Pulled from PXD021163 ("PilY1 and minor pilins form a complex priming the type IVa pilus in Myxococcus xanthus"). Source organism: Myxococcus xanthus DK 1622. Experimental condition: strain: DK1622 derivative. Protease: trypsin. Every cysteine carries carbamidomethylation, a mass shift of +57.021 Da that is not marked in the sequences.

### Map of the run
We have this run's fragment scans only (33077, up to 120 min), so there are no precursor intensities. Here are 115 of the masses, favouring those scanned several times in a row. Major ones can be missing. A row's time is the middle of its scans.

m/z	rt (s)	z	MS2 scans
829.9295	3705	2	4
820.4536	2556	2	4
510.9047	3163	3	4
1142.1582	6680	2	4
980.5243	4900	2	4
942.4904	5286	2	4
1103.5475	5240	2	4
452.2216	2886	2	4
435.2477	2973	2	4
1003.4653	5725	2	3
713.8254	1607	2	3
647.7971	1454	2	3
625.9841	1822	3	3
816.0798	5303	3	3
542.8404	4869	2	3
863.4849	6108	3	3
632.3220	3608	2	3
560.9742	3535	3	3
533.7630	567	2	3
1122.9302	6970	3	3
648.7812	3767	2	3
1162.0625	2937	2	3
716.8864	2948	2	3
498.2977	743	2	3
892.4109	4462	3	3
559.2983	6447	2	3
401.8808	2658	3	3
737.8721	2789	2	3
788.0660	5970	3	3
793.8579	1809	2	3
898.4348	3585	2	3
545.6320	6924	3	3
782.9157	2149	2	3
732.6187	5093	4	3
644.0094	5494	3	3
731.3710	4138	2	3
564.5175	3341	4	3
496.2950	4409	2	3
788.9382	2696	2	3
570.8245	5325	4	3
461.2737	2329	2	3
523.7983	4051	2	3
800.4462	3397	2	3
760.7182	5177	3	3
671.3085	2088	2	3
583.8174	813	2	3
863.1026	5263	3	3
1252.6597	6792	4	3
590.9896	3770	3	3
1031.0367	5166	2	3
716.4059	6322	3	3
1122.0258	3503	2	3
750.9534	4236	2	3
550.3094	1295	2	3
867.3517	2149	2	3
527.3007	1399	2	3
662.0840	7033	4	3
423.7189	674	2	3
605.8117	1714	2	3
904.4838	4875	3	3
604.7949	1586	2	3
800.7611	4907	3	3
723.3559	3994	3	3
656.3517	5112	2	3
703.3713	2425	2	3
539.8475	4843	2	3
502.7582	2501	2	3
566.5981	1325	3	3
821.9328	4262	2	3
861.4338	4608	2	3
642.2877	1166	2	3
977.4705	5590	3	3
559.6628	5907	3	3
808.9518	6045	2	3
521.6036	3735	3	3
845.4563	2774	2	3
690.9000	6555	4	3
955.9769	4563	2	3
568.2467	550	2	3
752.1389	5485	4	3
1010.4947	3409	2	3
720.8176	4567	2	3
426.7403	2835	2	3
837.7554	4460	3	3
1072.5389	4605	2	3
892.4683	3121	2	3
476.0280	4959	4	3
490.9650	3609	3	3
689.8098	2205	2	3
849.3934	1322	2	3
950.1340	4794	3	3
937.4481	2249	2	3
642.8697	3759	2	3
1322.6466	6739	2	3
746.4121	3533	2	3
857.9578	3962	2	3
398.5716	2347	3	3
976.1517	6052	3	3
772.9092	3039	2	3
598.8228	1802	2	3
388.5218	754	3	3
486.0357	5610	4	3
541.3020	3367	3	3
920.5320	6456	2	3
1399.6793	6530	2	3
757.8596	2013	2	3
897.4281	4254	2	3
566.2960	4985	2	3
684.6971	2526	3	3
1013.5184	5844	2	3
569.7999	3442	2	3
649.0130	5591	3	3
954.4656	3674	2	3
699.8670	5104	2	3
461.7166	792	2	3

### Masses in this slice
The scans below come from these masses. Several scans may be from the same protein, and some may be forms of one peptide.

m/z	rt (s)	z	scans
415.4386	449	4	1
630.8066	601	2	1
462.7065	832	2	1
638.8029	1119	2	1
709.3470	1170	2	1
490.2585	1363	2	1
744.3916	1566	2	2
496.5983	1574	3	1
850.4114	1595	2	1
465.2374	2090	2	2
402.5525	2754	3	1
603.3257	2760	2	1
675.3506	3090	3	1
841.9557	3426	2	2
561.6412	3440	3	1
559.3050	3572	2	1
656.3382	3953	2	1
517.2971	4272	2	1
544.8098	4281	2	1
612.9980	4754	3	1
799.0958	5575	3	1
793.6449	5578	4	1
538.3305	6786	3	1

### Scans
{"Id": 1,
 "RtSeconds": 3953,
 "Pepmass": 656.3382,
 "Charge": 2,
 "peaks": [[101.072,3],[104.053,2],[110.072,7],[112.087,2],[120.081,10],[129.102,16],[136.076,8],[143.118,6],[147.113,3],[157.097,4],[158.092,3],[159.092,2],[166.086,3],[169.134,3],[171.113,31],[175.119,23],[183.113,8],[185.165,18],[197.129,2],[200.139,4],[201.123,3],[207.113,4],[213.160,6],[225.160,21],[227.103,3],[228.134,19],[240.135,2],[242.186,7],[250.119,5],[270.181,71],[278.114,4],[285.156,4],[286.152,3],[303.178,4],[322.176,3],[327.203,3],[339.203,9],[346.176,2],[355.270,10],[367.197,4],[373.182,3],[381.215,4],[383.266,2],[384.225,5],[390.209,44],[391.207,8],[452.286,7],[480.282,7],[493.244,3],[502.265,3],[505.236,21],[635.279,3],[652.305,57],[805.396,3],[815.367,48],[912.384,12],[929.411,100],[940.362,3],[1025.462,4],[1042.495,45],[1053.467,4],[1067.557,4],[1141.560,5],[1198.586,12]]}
Peak assignments:
ion	m/z
y7	929.411
b3	270.181
y5	652.305
y6	815.367
y8	1042.495
y3	390.209
b2	171.113
y1	175.119
y4	505.236
IN internal	228.134
VI-CO internal	185.165
GV-CO internal	129.102
y7-NH3	912.384
y10	1198.586
a4	355.270
imm. F	120.081
imm. Y	136.076
a3	242.186
b5-NH3	480.282
VI internal	213.160
a2	143.118
NY-CO internal	250.119
GVIN internal	384.225
y9	1141.560
GV internal	157.097
y8-NH3	1025.462
IN-CO internal	200.139
y2	303.178
NY internal	278.114
y3-NH3	373.182
y2-NH3	286.152
imm. Q	101.072
y1-NH3	158.092
y5-NH3	635.279
VIN internal	327.203
b4	383.266
imm. R-NH3	112.087
Best hit: LGVINYFDSQR
Est. probability: 0.99
Source protein: tRNA pseudouridine synthase D (truD, Q1D5D5)

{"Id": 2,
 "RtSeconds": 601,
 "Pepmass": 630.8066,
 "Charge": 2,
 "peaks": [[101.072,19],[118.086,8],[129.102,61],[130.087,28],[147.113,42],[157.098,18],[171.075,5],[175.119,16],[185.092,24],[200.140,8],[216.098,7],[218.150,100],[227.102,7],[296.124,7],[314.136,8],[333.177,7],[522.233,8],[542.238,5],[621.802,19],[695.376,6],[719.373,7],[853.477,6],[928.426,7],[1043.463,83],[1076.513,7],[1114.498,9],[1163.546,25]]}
Peak assignments:
ion	m/z
y2	218.150
b9	1043.463
y1-H2O	129.102
y1	147.113
y1-NH3	130.087
y10	1163.546
b2	185.092
precursor-H2O^2	621.802
a2	157.098
b10	1114.498
b9^2	522.233
b3	314.136
y2-H2O	200.140
b3-H2O	296.124
y9	1076.513
y3	333.177
b8	928.426
y6	719.373
b5	542.238
Best hit: PSELDRTEDAK
Est. probability: 0.99
Source protein: tRNA pseudouridine synthase D (truD, Q1D5D5)

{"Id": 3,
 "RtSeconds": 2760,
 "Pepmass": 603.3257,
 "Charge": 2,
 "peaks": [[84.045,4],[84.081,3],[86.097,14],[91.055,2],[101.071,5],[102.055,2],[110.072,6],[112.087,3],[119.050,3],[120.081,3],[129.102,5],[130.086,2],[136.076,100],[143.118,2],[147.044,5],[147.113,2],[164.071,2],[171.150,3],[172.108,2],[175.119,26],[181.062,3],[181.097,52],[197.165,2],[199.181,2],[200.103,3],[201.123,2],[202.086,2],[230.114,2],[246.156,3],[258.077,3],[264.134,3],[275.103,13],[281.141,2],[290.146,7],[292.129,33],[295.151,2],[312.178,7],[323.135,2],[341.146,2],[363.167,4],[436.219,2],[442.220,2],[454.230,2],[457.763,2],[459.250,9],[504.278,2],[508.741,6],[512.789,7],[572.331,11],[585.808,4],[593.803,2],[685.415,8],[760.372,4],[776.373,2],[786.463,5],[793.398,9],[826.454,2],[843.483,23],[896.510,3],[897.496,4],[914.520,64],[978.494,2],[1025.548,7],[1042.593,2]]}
Peak assignments:
ion	m/z
imm. Y	136.076
y8	914.520
b2	292.129
y1	175.119
y7	843.483
imm. L/I	86.097
b2-NH3	275.103
y4	572.331
y3	459.250
y5	685.415
y9-H2O^2	512.789
y2	312.178
y9-NH3	1025.548
imm. H	110.072
y6	786.463
imm. Q	101.071
b3	363.167
imm. Q-NH3	84.045
y8-NH3	897.496
imm. F	120.081
y8-H2O	896.510
imm. R-NH3	112.087
a2	264.134
QA internal	200.103
y3-NH3	442.220
QA-CO internal	172.108
y2-NH3	295.151
y7-NH3	826.454
y8^2	457.763
AGT internal	230.114
Best hit: YQAGTLLFHR
Est. probability: 0.99
Source protein: tRNA pseudouridine synthase D (truD, Q1D5D5)

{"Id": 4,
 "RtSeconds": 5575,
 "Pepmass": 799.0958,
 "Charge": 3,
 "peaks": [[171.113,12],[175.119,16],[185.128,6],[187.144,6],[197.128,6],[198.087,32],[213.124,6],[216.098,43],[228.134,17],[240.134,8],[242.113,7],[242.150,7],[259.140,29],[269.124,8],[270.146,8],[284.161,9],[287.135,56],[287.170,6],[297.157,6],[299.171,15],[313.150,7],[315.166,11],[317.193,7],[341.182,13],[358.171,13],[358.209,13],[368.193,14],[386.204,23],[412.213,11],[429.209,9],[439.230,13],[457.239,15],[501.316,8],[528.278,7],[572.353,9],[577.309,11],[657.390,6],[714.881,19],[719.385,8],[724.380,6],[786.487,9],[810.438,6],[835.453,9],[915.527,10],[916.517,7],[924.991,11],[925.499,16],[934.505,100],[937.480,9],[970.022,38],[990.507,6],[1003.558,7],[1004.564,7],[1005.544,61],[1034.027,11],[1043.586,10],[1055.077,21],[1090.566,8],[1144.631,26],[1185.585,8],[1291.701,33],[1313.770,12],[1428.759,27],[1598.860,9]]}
Peak assignments:
ion	m/z
y18^2	934.505
y20^2	1005.544
b4	287.135
b3	216.098
y19^2	970.022
y12	1291.701
b3-H2O	198.087
a4	259.140
y13	1428.759
y11	1144.631
b5	386.204
y21^2	1055.077
y13^2	714.881
GAV internal	228.134
y18-H2O^2	925.499
y1	175.119
GAVA internal	299.171
b6	457.239
b5-H2O	368.193
b6-H2O	439.230
a5	358.209
AAPT internal	341.182
AV internal	171.113
SGAV internal	315.166
PTAGLH internal	577.309
y9	915.527
y10	1043.586
y16^2	835.453
y6	572.353
y8	786.487
y15	1598.860
b4-H2O	269.124
y5	501.316
APT internal	270.146
AAP internal	240.134
y3	317.193
AVA internal	242.150
b7	528.278
LA internal	185.128
Best hit: ASGAVAAPTAGLHFTQETLAALAAR
Est. probability: 0.99
Source protein: S-adenosylmethionine:tRNA ribosyltransferase-isomerase (queA, Q1D3B3)

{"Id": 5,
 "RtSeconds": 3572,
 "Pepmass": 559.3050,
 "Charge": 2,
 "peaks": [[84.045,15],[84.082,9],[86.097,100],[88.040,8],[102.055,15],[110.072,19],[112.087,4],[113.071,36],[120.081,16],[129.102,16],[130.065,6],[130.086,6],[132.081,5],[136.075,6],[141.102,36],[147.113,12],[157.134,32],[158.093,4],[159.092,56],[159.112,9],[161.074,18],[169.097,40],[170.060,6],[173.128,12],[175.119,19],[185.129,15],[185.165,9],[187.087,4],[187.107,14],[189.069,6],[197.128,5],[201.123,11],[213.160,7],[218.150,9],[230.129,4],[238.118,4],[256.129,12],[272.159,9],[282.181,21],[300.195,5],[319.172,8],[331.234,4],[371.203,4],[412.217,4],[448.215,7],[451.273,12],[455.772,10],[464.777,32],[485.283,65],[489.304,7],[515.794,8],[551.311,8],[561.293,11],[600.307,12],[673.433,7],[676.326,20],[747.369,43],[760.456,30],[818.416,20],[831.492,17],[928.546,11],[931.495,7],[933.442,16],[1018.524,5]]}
Peak assignments:
ion	m/z
imm. L/I	86.097
y5	485.283
y7	747.369
b2-H2O	169.097
b3-H2O	282.181
y8	818.416
y1	175.119
imm. F	120.081
b2	187.107
y6	600.307
SLA internal	272.159
a2	159.112
imm. D	88.040
y9	931.495
b3	300.195
y10	1018.524
imm. R-NH3	112.087
y4-NH3	371.203
y1-NH3	158.093
Best hit: VSLAFDPVGGR
Est. probability: 0.99
Source protein: Oxidoreductase, zinc-binding dehydrogenase family (MXAN_2532, Q1D9C2)

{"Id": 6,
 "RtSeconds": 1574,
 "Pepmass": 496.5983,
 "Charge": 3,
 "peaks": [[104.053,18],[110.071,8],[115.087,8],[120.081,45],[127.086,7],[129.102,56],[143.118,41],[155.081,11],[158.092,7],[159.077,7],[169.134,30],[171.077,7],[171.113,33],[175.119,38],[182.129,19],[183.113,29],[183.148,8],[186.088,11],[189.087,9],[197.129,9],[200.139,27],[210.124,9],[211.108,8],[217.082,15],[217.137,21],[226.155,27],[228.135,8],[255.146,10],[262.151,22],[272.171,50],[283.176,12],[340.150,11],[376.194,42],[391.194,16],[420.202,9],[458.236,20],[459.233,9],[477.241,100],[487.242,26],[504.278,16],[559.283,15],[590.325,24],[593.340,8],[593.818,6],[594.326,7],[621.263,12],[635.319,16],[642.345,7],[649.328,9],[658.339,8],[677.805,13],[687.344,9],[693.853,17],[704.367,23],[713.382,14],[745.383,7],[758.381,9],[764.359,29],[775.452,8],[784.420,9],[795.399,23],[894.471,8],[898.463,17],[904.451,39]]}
Peak assignments:
ion	m/z
y4	477.241
y3	376.194
y1	175.119
y5	590.325
y6	704.367
y9-H2O^2	458.236
b9	898.463
b2	217.082
b7	713.382
a2	189.087
y6-NH3	687.344
y7-NH3	758.381
y4-H2O	459.233
b8	784.420
y1-NH3	158.092
b6	642.345
Best hit: TDKPLSAANITSNR
Est. probability: 0.99
Source protein: tRNA pseudouridine synthase D (truD, Q1D5D5)

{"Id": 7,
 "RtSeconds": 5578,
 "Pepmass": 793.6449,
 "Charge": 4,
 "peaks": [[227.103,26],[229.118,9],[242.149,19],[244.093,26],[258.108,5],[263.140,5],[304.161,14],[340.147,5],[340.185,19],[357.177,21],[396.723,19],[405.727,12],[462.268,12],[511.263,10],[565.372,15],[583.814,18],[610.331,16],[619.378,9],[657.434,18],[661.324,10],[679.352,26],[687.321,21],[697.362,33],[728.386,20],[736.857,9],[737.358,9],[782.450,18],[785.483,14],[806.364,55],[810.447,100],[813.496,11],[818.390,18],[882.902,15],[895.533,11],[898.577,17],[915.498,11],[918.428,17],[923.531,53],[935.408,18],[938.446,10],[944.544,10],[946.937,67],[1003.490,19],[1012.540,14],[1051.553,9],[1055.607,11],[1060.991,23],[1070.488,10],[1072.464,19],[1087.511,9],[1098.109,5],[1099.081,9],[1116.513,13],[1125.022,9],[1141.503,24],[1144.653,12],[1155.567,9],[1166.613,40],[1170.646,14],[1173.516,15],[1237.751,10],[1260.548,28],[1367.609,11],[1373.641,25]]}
Peak assignments:
ion	m/z
b7	810.447
y16^2	946.937
y6	806.364
b8	923.531
b10	1166.613
b6	697.362
y10	1260.548
QD internal	244.093
PE internal	227.103
b6-H2O	679.352
y11	1373.641
y18^2	1060.991
y11^2	687.321
EQV internal	357.177
y17^2	1003.490
b7-H2O^2	396.723
LQ internal	242.149
y8	1072.464
y13^2	818.390
y7	935.408
b10^2	583.814
a7	782.450
y15^2	918.428
b5	610.331
y14^2	882.902
y9	1173.516
y2	304.161
y19-NH3^2	1116.513
b7^2	405.727
b8^2	462.268
a8	895.533
b4	511.263
DL internal	229.118
y12^2 M+1	737.358
y12^2	736.857
y19^2	1125.022
EQ internal	258.108
YV internal	263.140
Best hit: RPEQVSLLQDLGAEYVLSTHEPEFEER
Est. probability: 0.99
Source protein: Oxidoreductase, zinc-binding dehydrogenase family (MXAN_2532, Q1D9C2)
Likely also present: VLGCHMVGTDAPEIIQGLAVAVK [z=3] - y7 657.434, y8 785.483, y9 898.577, y12 1237.751, b13 1367.609

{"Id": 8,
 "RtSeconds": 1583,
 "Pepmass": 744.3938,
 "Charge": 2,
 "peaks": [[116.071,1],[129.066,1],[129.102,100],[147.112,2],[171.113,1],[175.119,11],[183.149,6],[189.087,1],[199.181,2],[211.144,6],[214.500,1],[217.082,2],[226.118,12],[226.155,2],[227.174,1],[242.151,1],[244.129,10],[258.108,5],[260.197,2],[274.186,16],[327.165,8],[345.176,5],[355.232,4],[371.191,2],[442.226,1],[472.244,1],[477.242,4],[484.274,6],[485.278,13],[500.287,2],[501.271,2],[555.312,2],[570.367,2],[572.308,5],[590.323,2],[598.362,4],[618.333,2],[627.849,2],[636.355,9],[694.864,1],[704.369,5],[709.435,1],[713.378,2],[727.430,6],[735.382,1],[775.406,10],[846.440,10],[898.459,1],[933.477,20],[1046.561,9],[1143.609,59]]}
The same neutral mass as scan 6, at another charge and at about the same time. Shared peaks include scan 6's b2, b7, b9, y1, y4, y5 and y6.
Peak assignments:
ion	m/z
y11	1143.609
y9	933.477
y1	175.119
y7	775.406
DK internal	244.129
y8	846.440
y12^2	636.355
y10	1046.561
b3-H2O	327.165
PL internal	211.144
PL-CO internal	183.149
b3	345.176
y6	704.369
y11^2	572.308
y4	477.242
b2	217.082
b5	555.312
KP internal	226.155
b7	713.378
y5	590.323
y12-NH3^2	627.849
precursor-H2O^2	735.382
a2	189.087
b9	898.459
b4	442.226
Best hit: TDKPLSAANITSNR
Est. probability: 0.99
Source protein: tRNA pseudouridine synthase D (truD, Q1D5D5)

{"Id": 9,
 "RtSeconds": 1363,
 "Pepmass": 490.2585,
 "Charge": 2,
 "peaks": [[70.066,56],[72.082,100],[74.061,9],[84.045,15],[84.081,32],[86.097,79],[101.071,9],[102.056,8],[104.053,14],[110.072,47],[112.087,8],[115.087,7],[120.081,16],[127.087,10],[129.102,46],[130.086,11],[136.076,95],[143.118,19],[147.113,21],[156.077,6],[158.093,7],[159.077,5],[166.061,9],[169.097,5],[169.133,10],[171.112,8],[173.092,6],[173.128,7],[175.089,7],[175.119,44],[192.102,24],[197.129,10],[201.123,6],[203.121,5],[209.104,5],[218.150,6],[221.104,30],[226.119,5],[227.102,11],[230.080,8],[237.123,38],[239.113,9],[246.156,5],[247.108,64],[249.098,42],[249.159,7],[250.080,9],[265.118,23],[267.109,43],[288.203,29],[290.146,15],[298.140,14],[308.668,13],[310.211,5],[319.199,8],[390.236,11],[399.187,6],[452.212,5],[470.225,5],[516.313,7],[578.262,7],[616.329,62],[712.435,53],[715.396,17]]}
Peak assignments:
ion	m/z
imm. V	72.082
imm. Y	136.076
b2-H2O	247.108
y6	616.329
imm. P	70.066
y1-H2O	129.102
a2	237.123
imm. K-NH3	84.081
b2	265.118
y1	147.113
y7	715.396
imm. E-H2O	84.045
PEA internal	298.140
y6^2	308.668
y1-NH3	130.086
y4	390.236
PE internal	227.102
VP-CO internal	169.133
VP internal	197.129
imm. T	74.061
imm. E	102.056
y3	319.199
y2	218.150
PEAT internal	399.187
y2-NH3	201.123
AT internal	173.092
PEATA internal	470.225
Best hit: YTVPEATAK
Est. probability: 0.99
Source protein: S-adenosylmethionine:tRNA ribosyltransferase-isomerase (queA, Q1D3B3)

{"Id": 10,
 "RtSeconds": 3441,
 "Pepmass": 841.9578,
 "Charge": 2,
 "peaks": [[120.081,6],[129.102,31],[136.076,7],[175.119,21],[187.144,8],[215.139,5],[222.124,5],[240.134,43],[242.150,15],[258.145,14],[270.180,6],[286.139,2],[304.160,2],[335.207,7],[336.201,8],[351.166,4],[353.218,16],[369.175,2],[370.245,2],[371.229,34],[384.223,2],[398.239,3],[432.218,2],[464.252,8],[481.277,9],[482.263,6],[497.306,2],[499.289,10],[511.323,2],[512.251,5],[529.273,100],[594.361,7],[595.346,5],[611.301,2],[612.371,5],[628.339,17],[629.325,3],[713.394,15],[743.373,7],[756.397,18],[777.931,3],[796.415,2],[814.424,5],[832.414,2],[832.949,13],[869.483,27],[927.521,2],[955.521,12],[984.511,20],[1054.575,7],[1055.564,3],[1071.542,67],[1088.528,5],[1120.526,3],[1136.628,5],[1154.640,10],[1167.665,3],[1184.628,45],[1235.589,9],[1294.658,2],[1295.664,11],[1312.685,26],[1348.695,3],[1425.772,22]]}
Peak assignments:
ion	m/z
y5	529.273
y10	1071.542
y11	1184.628
b2-H2O	240.134
b3	371.229
y8	869.483
y12	1312.685
y13	1425.772
y1	175.119
y9	984.511
y7	756.397
y6	628.339
b3-H2O	353.218
LQ internal	242.150
y13^2	713.394
b2	258.145
precursor-H2O^2	832.949
y12-NH3	1295.664
b10	1154.640
b4	499.289
b4-H2O	481.277
b5-H2O	594.361
b4-NH3	482.263
b5	612.371
b7	814.424
y5-NH3	512.251
b10-H2O	1136.628
b5-NH3	595.346
b9	1055.564
KLQ internal	370.245
b8	927.521
y2	304.160
y4	432.218
b7-H2O	796.415
y12-H2O	1294.658
Best hit: EKLQLSDLQVPGAER
Est. probability: 0.99
Source protein: tRNA pseudouridine synthase D (truD, Q1D5D5)

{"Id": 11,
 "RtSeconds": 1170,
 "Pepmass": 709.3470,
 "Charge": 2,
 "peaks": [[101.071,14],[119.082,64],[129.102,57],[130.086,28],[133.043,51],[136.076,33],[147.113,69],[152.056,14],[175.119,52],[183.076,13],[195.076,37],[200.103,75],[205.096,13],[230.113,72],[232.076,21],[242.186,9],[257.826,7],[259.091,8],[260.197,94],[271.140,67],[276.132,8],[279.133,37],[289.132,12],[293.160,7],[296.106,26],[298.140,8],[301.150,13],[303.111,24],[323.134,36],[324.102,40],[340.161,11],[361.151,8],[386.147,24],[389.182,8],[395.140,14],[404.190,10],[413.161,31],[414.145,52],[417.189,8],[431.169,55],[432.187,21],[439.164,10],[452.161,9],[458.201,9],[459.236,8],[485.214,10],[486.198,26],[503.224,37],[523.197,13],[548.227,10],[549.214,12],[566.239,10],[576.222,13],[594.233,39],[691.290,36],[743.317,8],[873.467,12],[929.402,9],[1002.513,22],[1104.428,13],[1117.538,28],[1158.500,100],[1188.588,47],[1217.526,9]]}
Peak assignments:
ion	m/z
b10	1158.500
y2	260.197
b2	230.113
y1	147.113
y1-H2O	129.102
y10	1188.588
y1-NH3	130.086
y9	1117.538
y8	1002.513
imm. Q	101.071
b3	301.150
y2-H2O	242.186
Best hit: TQADELNRDDIK
Est. probability: 0.99
Source protein: tRNA pseudouridine synthase D (truD, Q1D5D5)

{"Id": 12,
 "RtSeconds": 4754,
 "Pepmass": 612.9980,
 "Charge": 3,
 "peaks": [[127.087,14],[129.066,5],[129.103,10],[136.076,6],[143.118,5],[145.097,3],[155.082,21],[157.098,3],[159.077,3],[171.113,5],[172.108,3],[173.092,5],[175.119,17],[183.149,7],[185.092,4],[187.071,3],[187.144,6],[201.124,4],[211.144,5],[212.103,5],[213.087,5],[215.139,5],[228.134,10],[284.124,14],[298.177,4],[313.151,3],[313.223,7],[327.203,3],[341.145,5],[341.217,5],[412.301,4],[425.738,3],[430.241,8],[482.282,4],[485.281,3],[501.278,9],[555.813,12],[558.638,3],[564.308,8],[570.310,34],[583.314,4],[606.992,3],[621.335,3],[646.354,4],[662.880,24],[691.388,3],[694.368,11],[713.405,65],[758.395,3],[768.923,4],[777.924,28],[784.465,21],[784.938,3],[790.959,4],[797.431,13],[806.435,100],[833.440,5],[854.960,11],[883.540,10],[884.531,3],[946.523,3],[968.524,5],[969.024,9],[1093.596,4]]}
Peak assignments:
ion	m/z
y14^2	806.435
y12^2	713.405
y15^3	570.310
y13^2	777.924
y11^2	662.880
GP internal	155.082
y1	175.119
GP-CO internal	127.087
PGE internal	284.124
y14-H2O^2	797.431
y9^2	555.813
y6	694.368
y15^2	854.960
TL-CO internal	187.144
y7-NH3	833.440
GPG internal	212.103
TL internal	215.139
b2	129.066
GPGE internal	341.145
y13-H2O^2	768.923
y8^2	482.282
y9-NH3	1093.596
GE internal	187.071
y7^2	425.738
y8-NH3	946.523
precursor-H2O^3	606.992
GE-CO internal	159.077
b15^2	758.395
Best hit: AGPGETTLFIRPGFAFR
Est. probability: 0.99
Source protein: S-adenosylmethionine:tRNA ribosyltransferase-isomerase (queA, Q1D3B3)
Likely also present: GLGLVAVLAPGTR [z=2] - b2 171.113, b3 228.134, b4 341.217, y4 430.241, y5 501.278, y8 784.465, y9 883.540

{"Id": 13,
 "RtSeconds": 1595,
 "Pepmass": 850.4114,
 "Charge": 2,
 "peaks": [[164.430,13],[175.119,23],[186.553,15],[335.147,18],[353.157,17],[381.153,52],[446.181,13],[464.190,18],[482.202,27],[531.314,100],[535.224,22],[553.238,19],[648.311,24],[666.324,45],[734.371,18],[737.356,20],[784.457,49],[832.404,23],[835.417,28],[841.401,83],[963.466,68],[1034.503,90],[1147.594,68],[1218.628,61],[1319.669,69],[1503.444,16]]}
Peak assignments:
ion	m/z
y11	1034.503
precursor-H2O^2	841.401
y14	1319.669
y12	1147.594
y10	963.466
y13	1218.628
b4	381.153
b7	666.324
y9	835.417
b5	482.202
b7-H2O	648.311
y1	175.119
b6-H2O	535.224
b8	737.356
b6	553.238
b5-H2O	464.190
y8	734.371
a4	353.157
Best hit: EGGHTALAQTAAAGTMGR
Est. probability: 0.90
Source protein: Oxidoreductase, zinc-binding dehydrogenase family (MXAN_2532, Q1D9C2)

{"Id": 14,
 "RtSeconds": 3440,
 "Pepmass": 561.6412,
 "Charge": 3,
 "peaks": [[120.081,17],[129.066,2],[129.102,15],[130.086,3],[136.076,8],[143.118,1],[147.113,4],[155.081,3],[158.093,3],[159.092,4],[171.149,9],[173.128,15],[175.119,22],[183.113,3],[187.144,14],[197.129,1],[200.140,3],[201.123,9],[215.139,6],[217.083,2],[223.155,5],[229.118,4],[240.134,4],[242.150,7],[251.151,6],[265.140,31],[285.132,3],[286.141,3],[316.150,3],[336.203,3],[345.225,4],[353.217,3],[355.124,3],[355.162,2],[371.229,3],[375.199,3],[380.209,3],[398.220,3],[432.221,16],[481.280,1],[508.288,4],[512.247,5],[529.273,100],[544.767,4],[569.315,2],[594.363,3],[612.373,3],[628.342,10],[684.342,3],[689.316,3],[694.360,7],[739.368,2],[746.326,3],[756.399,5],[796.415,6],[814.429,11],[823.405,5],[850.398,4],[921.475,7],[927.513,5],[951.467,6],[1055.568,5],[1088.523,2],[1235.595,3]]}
The same neutral mass as scan 10, in a different charge state and at about the same time. Recurring here: that scan's b7, b8, b9, y1, y4, y5, y6 and y7.
Peak assignments:
ion	m/z
y5	529.273
y5^2	265.140
y1	175.119
y4	432.221
LS-CO internal	173.128
b7	814.429
y6	628.342
LS internal	201.123
LQ internal	242.150
b7-H2O	796.415
y5-NH3	512.247
b8	927.513
b9	1055.568
y7	756.399
b2-H2O	240.134
DL internal	229.118
y3	375.199
LSD internal	316.150
LS-H2O internal	183.113
PG internal	155.081
b5-H2O	594.363
b3-H2O	353.217
y1-NH3	158.093
b3	371.229
b5	612.373
PGAE internal	355.162
y7-NH3	739.368
GA internal	129.066
b10-NH3^2	569.315
b4-H2O	481.280
VP internal	197.129
Best hit: EKLQLSDLQVPGAER
Est. probability: 0.99
Source protein: tRNA pseudouridine synthase D (truD, Q1D5D5)

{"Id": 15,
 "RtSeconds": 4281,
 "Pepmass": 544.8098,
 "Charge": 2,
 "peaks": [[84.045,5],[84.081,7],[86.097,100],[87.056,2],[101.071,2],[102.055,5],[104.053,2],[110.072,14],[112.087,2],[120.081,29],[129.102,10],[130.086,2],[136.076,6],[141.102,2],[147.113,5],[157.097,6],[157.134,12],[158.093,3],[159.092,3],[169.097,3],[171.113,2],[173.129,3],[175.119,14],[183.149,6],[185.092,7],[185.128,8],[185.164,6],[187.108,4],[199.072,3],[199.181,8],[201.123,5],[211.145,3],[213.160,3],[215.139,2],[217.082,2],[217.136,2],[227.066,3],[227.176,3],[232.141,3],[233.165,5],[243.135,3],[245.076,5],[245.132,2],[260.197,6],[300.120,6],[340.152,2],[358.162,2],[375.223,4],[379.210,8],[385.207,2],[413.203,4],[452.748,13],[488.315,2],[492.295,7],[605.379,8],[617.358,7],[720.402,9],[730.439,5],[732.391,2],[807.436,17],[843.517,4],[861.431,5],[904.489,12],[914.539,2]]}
Peak assignments:
ion	m/z
imm. L/I	86.097
imm. F	120.081
y7	807.436
y1	175.119
y8^2	452.748
y8	904.489
a2	157.134
y6	720.402
LI-CO internal	199.181
y3	379.210
y5	605.379
b2	185.128
y4	492.295
PS internal	185.092
PS-CO internal	157.097
PSD internal	300.120
PSDL internal	413.203
LI internal	227.176
y2	232.141
AP internal	169.097
y1-NH3	158.093
imm. R-NH3	112.087
AP-CO internal	141.102
Best hit: IAPSDLIFGR
Est. probability: 0.99
Source protein: Oxidoreductase, zinc-binding dehydrogenase family (MXAN_2532, Q1D9C2)

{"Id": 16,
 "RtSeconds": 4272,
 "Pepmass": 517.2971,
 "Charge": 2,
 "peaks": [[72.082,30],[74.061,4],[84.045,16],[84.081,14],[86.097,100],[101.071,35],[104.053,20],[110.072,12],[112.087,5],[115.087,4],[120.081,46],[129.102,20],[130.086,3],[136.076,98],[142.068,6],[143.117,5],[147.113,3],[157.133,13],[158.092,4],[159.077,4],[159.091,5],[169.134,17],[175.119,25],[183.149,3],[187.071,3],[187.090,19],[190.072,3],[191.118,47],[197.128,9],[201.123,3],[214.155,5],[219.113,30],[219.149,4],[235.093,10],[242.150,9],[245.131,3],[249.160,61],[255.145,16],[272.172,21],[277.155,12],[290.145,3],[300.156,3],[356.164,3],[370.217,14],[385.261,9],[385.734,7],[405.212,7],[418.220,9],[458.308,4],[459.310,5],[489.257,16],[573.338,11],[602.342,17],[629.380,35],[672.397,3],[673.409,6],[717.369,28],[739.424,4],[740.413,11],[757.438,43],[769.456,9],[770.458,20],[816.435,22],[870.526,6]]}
Peak assignments:
ion	m/z
imm. L/I	86.097
imm. Y	136.076
a2	249.160
y6	757.438
imm. Q	101.071
y5	629.380
y1	175.119
y2	272.172
imm. M	104.053
y2-NH3	255.145
imm. Q-NH3	84.045
b2	277.155
y6-NH3	740.413
LQ internal	242.150
b3	405.212
y7	870.526
imm. R-NH3	112.087
LQ-CO internal	214.155
y1-NH3	158.092
LM internal	245.131
Best hit: YLQLMLPR
Est. probability: 0.99
Source protein: tRNA pseudouridine synthase D (truD, Q1D5D5)
Likely also present: AFVDLAGWR [z=2] - b2 219.113, y3 418.220, y4 489.257, y5 602.342, y6 717.369, y7 816.435

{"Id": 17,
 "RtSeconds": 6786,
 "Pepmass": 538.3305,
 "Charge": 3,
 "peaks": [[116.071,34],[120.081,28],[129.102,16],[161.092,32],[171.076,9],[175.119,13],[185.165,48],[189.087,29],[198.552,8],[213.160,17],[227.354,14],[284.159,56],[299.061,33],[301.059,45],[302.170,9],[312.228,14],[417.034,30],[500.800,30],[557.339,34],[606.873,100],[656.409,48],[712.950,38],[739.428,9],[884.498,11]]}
Peak assignments:
ion	m/z
y11^2	606.873
b3-H2O	284.159
y12^2	656.409
LV-CO internal	185.165
y13^2	712.950
y10^2	557.339
a2	161.092
y9^2	500.800
b2	189.087
LV internal	213.160
LVV internal	312.228
y1	175.119
y8-NH3	884.498
b2-H2O	171.076
b3	302.170
Best hit: STLVVLVSALLGRER
Est. probability: 0.90
Source protein: S-adenosylmethionine:tRNA ribosyltransferase-isomerase (queA, Q1D3B3)

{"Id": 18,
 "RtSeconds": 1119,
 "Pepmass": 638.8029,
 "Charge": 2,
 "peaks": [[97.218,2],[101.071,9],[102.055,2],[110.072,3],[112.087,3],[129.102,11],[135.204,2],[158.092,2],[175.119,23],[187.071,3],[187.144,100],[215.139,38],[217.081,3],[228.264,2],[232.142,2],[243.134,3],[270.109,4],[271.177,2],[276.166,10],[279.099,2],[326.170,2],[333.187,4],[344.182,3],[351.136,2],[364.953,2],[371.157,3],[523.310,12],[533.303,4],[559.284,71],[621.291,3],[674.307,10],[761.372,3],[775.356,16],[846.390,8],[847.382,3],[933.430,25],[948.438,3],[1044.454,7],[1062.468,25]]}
Peak assignments:
ion	m/z
a2	187.144
y5	559.284
b2	215.139
y9	933.430
y10	1062.468
y1	175.119
y7	775.356
y6	674.307
y8	846.390
y10-H2O	1044.454
y3	333.187
LE internal	243.134
imm. R-NH3	112.087
b3	344.182
ES internal	217.081
y1-NH3	158.092
y2	232.142
b3-H2O	326.170
imm. E	102.055
Best hit: TLESATDPETGR
Est. probability: 0.99
Source protein: S-adenosylmethionine:tRNA ribosyltransferase-isomerase (queA, Q1D3B3)

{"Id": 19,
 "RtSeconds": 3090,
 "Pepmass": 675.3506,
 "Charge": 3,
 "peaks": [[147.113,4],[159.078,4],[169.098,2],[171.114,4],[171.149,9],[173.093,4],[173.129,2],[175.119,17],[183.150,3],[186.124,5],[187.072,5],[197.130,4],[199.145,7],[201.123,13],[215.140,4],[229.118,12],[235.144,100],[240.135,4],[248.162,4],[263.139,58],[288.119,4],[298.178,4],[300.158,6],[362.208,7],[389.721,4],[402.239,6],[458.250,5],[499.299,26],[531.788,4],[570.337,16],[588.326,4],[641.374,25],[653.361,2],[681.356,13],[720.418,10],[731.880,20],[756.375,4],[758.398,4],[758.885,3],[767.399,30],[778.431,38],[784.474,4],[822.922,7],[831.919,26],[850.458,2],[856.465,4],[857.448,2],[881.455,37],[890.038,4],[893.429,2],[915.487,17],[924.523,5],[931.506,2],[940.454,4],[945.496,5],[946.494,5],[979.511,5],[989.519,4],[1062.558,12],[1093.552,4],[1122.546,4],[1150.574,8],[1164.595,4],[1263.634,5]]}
Peak assignments:
ion	m/z
a2	235.144
b2	263.139
y8	778.431
y17^2	881.455
y15^2	767.399
y5	499.299
y16^2	831.919
y7	641.374
y14^2	731.880
y9	915.487
y1	175.119
y6	570.337
y13^2	681.356
VE-CO internal	201.123
VE internal	229.118
y10	1062.558
VV-CO internal	171.149
b3	362.208
y16-H2O^2	822.922
VV internal	199.145
VEA internal	300.158
y9^2	458.250
GE internal	187.072
AAP internal	240.135
y8^2	389.721
y11^2	588.326
y15-H2O^2	758.398
y10^2	531.788
AV internal	171.114
TG internal	159.078
AT internal	173.093
TGE internal	288.119
y15-NH3^2	758.885
AP internal	169.098
Best hit: YVVEATGEIFHHAAPGAVR
Est. probability: 0.99
Source protein: Phosphatidylglycerol--prolipoprotein diacylglyceryl transferase (lgt, Q1DFC9)

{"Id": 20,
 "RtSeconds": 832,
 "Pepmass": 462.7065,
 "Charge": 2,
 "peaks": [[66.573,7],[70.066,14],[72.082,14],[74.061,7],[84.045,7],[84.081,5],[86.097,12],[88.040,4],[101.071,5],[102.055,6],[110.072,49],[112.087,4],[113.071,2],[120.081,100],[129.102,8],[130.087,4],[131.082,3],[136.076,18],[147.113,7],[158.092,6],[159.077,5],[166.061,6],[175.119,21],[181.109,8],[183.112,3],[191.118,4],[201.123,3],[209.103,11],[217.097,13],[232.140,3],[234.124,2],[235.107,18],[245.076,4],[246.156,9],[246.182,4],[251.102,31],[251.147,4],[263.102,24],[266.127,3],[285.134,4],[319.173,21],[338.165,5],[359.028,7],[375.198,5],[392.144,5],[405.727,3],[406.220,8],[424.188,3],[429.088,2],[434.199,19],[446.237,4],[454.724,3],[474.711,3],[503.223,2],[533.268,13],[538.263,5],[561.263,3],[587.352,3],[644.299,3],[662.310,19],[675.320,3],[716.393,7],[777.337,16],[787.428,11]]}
Peak assignments:
ion	m/z
imm. F	120.081
b2	263.102
y1	175.119
y3	319.173
y6	662.310
y4	434.199
a2	235.107
y7	777.337
imm. V	72.082
y5	533.268
imm. E-H2O	84.045
imm. E	102.055
y1-NH3	158.092
b3	392.144
imm. D	88.040
DE internal	245.076
imm. R-NH3	112.087
y6-H2O	644.299
y2	232.140
Best hit: FDEVDSGR
Est. probability: 0.99
Source protein: tRNA pseudouridine synthase D (truD, Q1D5D5)

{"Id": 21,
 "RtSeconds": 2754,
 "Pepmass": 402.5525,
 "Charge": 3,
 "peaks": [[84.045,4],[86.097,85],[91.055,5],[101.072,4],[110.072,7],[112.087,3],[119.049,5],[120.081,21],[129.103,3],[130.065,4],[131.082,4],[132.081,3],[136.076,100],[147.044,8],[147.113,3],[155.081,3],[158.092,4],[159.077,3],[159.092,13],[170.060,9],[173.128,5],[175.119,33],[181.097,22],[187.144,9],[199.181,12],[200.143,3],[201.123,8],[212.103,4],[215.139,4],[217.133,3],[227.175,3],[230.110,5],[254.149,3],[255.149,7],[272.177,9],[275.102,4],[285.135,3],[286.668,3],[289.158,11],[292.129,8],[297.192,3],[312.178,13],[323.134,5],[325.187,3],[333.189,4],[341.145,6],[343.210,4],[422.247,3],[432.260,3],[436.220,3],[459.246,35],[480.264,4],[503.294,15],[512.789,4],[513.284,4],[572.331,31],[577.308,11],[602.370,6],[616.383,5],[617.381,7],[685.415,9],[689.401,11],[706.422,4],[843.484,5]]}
The same neutral mass as scan 3, at another charge and at about the same time. Recurring here: scan 3's b2, y1, y2, y3, y4, y5 and y7.
Peak assignments:
ion	m/z
imm. Y	136.076
imm. L/I	86.097
y3	459.246
y1	175.119
y4	572.331
imm. F	120.081
y2	312.178
LL-CO internal	199.181
TL-CO internal	187.144
y5	685.415
b2	292.129
imm. H	110.072
y7	843.484
imm. Q-NH3	84.045
b2-NH3	275.102
y9-NH3^2	513.284
imm. Q	101.072
GT-CO internal	131.082
y5^2	343.210
y1-NH3	158.092
TL internal	215.139
y9-H2O^2	512.789
imm. R-NH3	112.087
y7^2	422.247
FH internal	285.135
y4^2	286.668
GT internal	159.077
LL internal	227.175
Best hit: YQAGTLLFHR
Est. probability: 0.99
Source protein: tRNA pseudouridine synthase D (truD, Q1D5D5)

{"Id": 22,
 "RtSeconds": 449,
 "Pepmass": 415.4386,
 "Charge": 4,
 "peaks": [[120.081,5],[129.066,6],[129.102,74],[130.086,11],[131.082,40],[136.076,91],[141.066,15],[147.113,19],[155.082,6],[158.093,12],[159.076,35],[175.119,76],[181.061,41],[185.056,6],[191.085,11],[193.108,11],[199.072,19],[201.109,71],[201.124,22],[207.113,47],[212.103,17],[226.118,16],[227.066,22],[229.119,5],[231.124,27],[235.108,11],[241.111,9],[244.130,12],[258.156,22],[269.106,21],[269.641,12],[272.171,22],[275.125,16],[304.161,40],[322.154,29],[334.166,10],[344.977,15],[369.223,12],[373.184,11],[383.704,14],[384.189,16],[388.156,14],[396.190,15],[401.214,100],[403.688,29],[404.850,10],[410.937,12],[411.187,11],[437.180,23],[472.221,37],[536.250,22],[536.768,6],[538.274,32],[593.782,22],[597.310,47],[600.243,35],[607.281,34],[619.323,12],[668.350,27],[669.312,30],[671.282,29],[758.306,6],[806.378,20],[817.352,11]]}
Peak assignments:
ion	m/z
y3	401.214
y1	175.119
y3^2	201.109
y2	304.161
y7^2	472.221
y4	538.274
y5	669.312
y6^2	403.688
b2-H2O	227.066
y9^2	593.782
y6	806.378
y3-NH3	384.189
y9^3	396.190
y4^2	269.641
precursor-H2O^4	410.937
y1-NH3	158.093
precursor-NH3^4	411.187
Best hit: EDDLDKHHMHPER
Est. probability: 0.99
Source protein: S-adenosylmethionine:tRNA ribosyltransferase-isomerase (queA, Q1D3B3)

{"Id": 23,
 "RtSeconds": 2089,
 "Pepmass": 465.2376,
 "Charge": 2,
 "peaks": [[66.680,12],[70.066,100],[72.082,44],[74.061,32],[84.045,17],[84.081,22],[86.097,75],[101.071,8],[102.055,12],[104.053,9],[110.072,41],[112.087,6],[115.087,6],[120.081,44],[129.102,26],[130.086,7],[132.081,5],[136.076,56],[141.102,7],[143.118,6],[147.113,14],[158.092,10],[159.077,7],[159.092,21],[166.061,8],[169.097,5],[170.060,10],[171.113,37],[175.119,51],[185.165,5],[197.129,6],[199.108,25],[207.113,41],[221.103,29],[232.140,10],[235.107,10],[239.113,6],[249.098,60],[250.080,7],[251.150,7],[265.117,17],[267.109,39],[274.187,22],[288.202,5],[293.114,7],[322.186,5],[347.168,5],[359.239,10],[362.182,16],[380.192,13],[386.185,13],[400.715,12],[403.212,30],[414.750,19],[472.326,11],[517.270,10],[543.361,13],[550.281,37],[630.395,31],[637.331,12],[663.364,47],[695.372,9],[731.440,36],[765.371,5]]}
Peak assignments:
ion	m/z
imm. P	70.066
imm. L/I	86.097
b2-H2O	249.098
y1	175.119
y5	663.364
imm. F	120.081
imm. H	110.072
b2	267.109
y4	550.281
y3	403.212
imm. E-H2O	84.045
b3-H2O	362.182
b3	380.192
y3-NH3	386.185
a1	102.055
y6^2	400.715
y1-NH3	158.092
imm. M	104.053
HL internal	251.150
imm. R-NH3	112.087
a2	239.113
Best hit: EHLFPMR
Est. probability: 0.99
Source protein: tRNA pseudouridine synthase D (truD, Q1D5D5)

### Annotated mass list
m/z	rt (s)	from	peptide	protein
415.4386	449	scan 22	EDDLDKHHMHPER	queA
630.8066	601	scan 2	PSELDRTEDAK	truD
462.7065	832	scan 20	FDEVDSGR	truD
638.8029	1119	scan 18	TLESATDPETGR	queA
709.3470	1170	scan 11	TQADELNRDDIK	truD
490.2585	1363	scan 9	YTVPEATAK	queA
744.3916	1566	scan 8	TDKPLSAANITSNR	truD
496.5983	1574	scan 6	TDKPLSAANITSNR	truD
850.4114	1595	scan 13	EGGHTALAQTAAAGTMGR	Oxidoreductase, zinc-binding dehydrogenase family (Q1D9C2)
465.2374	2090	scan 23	EHLFPMR	truD
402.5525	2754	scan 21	YQAGTLLFHR	truD
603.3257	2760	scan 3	YQAGTLLFHR	truD
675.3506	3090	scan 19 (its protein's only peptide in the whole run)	YVVEATGEIFHHAAPGAVR	lgt (rests on one peptide)
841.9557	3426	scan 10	EKLQLSDLQVPGAER	truD
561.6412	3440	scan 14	EKLQLSDLQVPGAER	truD
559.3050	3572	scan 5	VSLAFDPVGGR	Oxidoreductase, zinc-binding dehydrogenase family (Q1D9C2)
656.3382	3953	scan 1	LGVINYFDSQR	truD
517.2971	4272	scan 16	YLQLMLPR	truD
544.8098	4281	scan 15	IAPSDLIFGR	Oxidoreductase, zinc-binding dehydrogenase family (Q1D9C2)
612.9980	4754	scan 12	AGPGETTLFIRPGFAFR	queA
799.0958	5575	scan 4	ASGAVAAPTAGLHFTQETLAALAAR	queA
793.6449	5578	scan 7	RPEQVSLLQDLGAEYVLSTHEPEFEER	Oxidoreductase, zinc-binding dehydrogenase family (Q1D9C2)
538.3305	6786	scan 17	STLVVLVSALLGRER	queA

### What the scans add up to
- Scans 1, 2, 3, 6, 8, 10, 11, 14, 16, 20, 21 and 23: 9 peptides of tRNA pseudouridine synthase D (truD, Q1D5D5). These scans cover residues 18-25, 94-107, 133-143, 174-184, 253-277, 317-331 and 354-365 of its 544 residues.
- Scans 4, 9, 12, 17, 18 and 22: 6 peptides of S-adenosylmethionine:tRNA ribosyltransferase-isomerase (queA, Q1D3B3). These scans cover residues 199-223, 244-265, 287-298, 301-317 and 331-345 of its 371 residues.
- Scans 5, 7, 13 and 15: 4 peptides of Oxidoreductase, zinc-binding dehydrogenase family (MXAN_2532, Q1D9C2). These scans cover residues 140-157, 176-202, 212-222 and 250-259 of its 337 residues.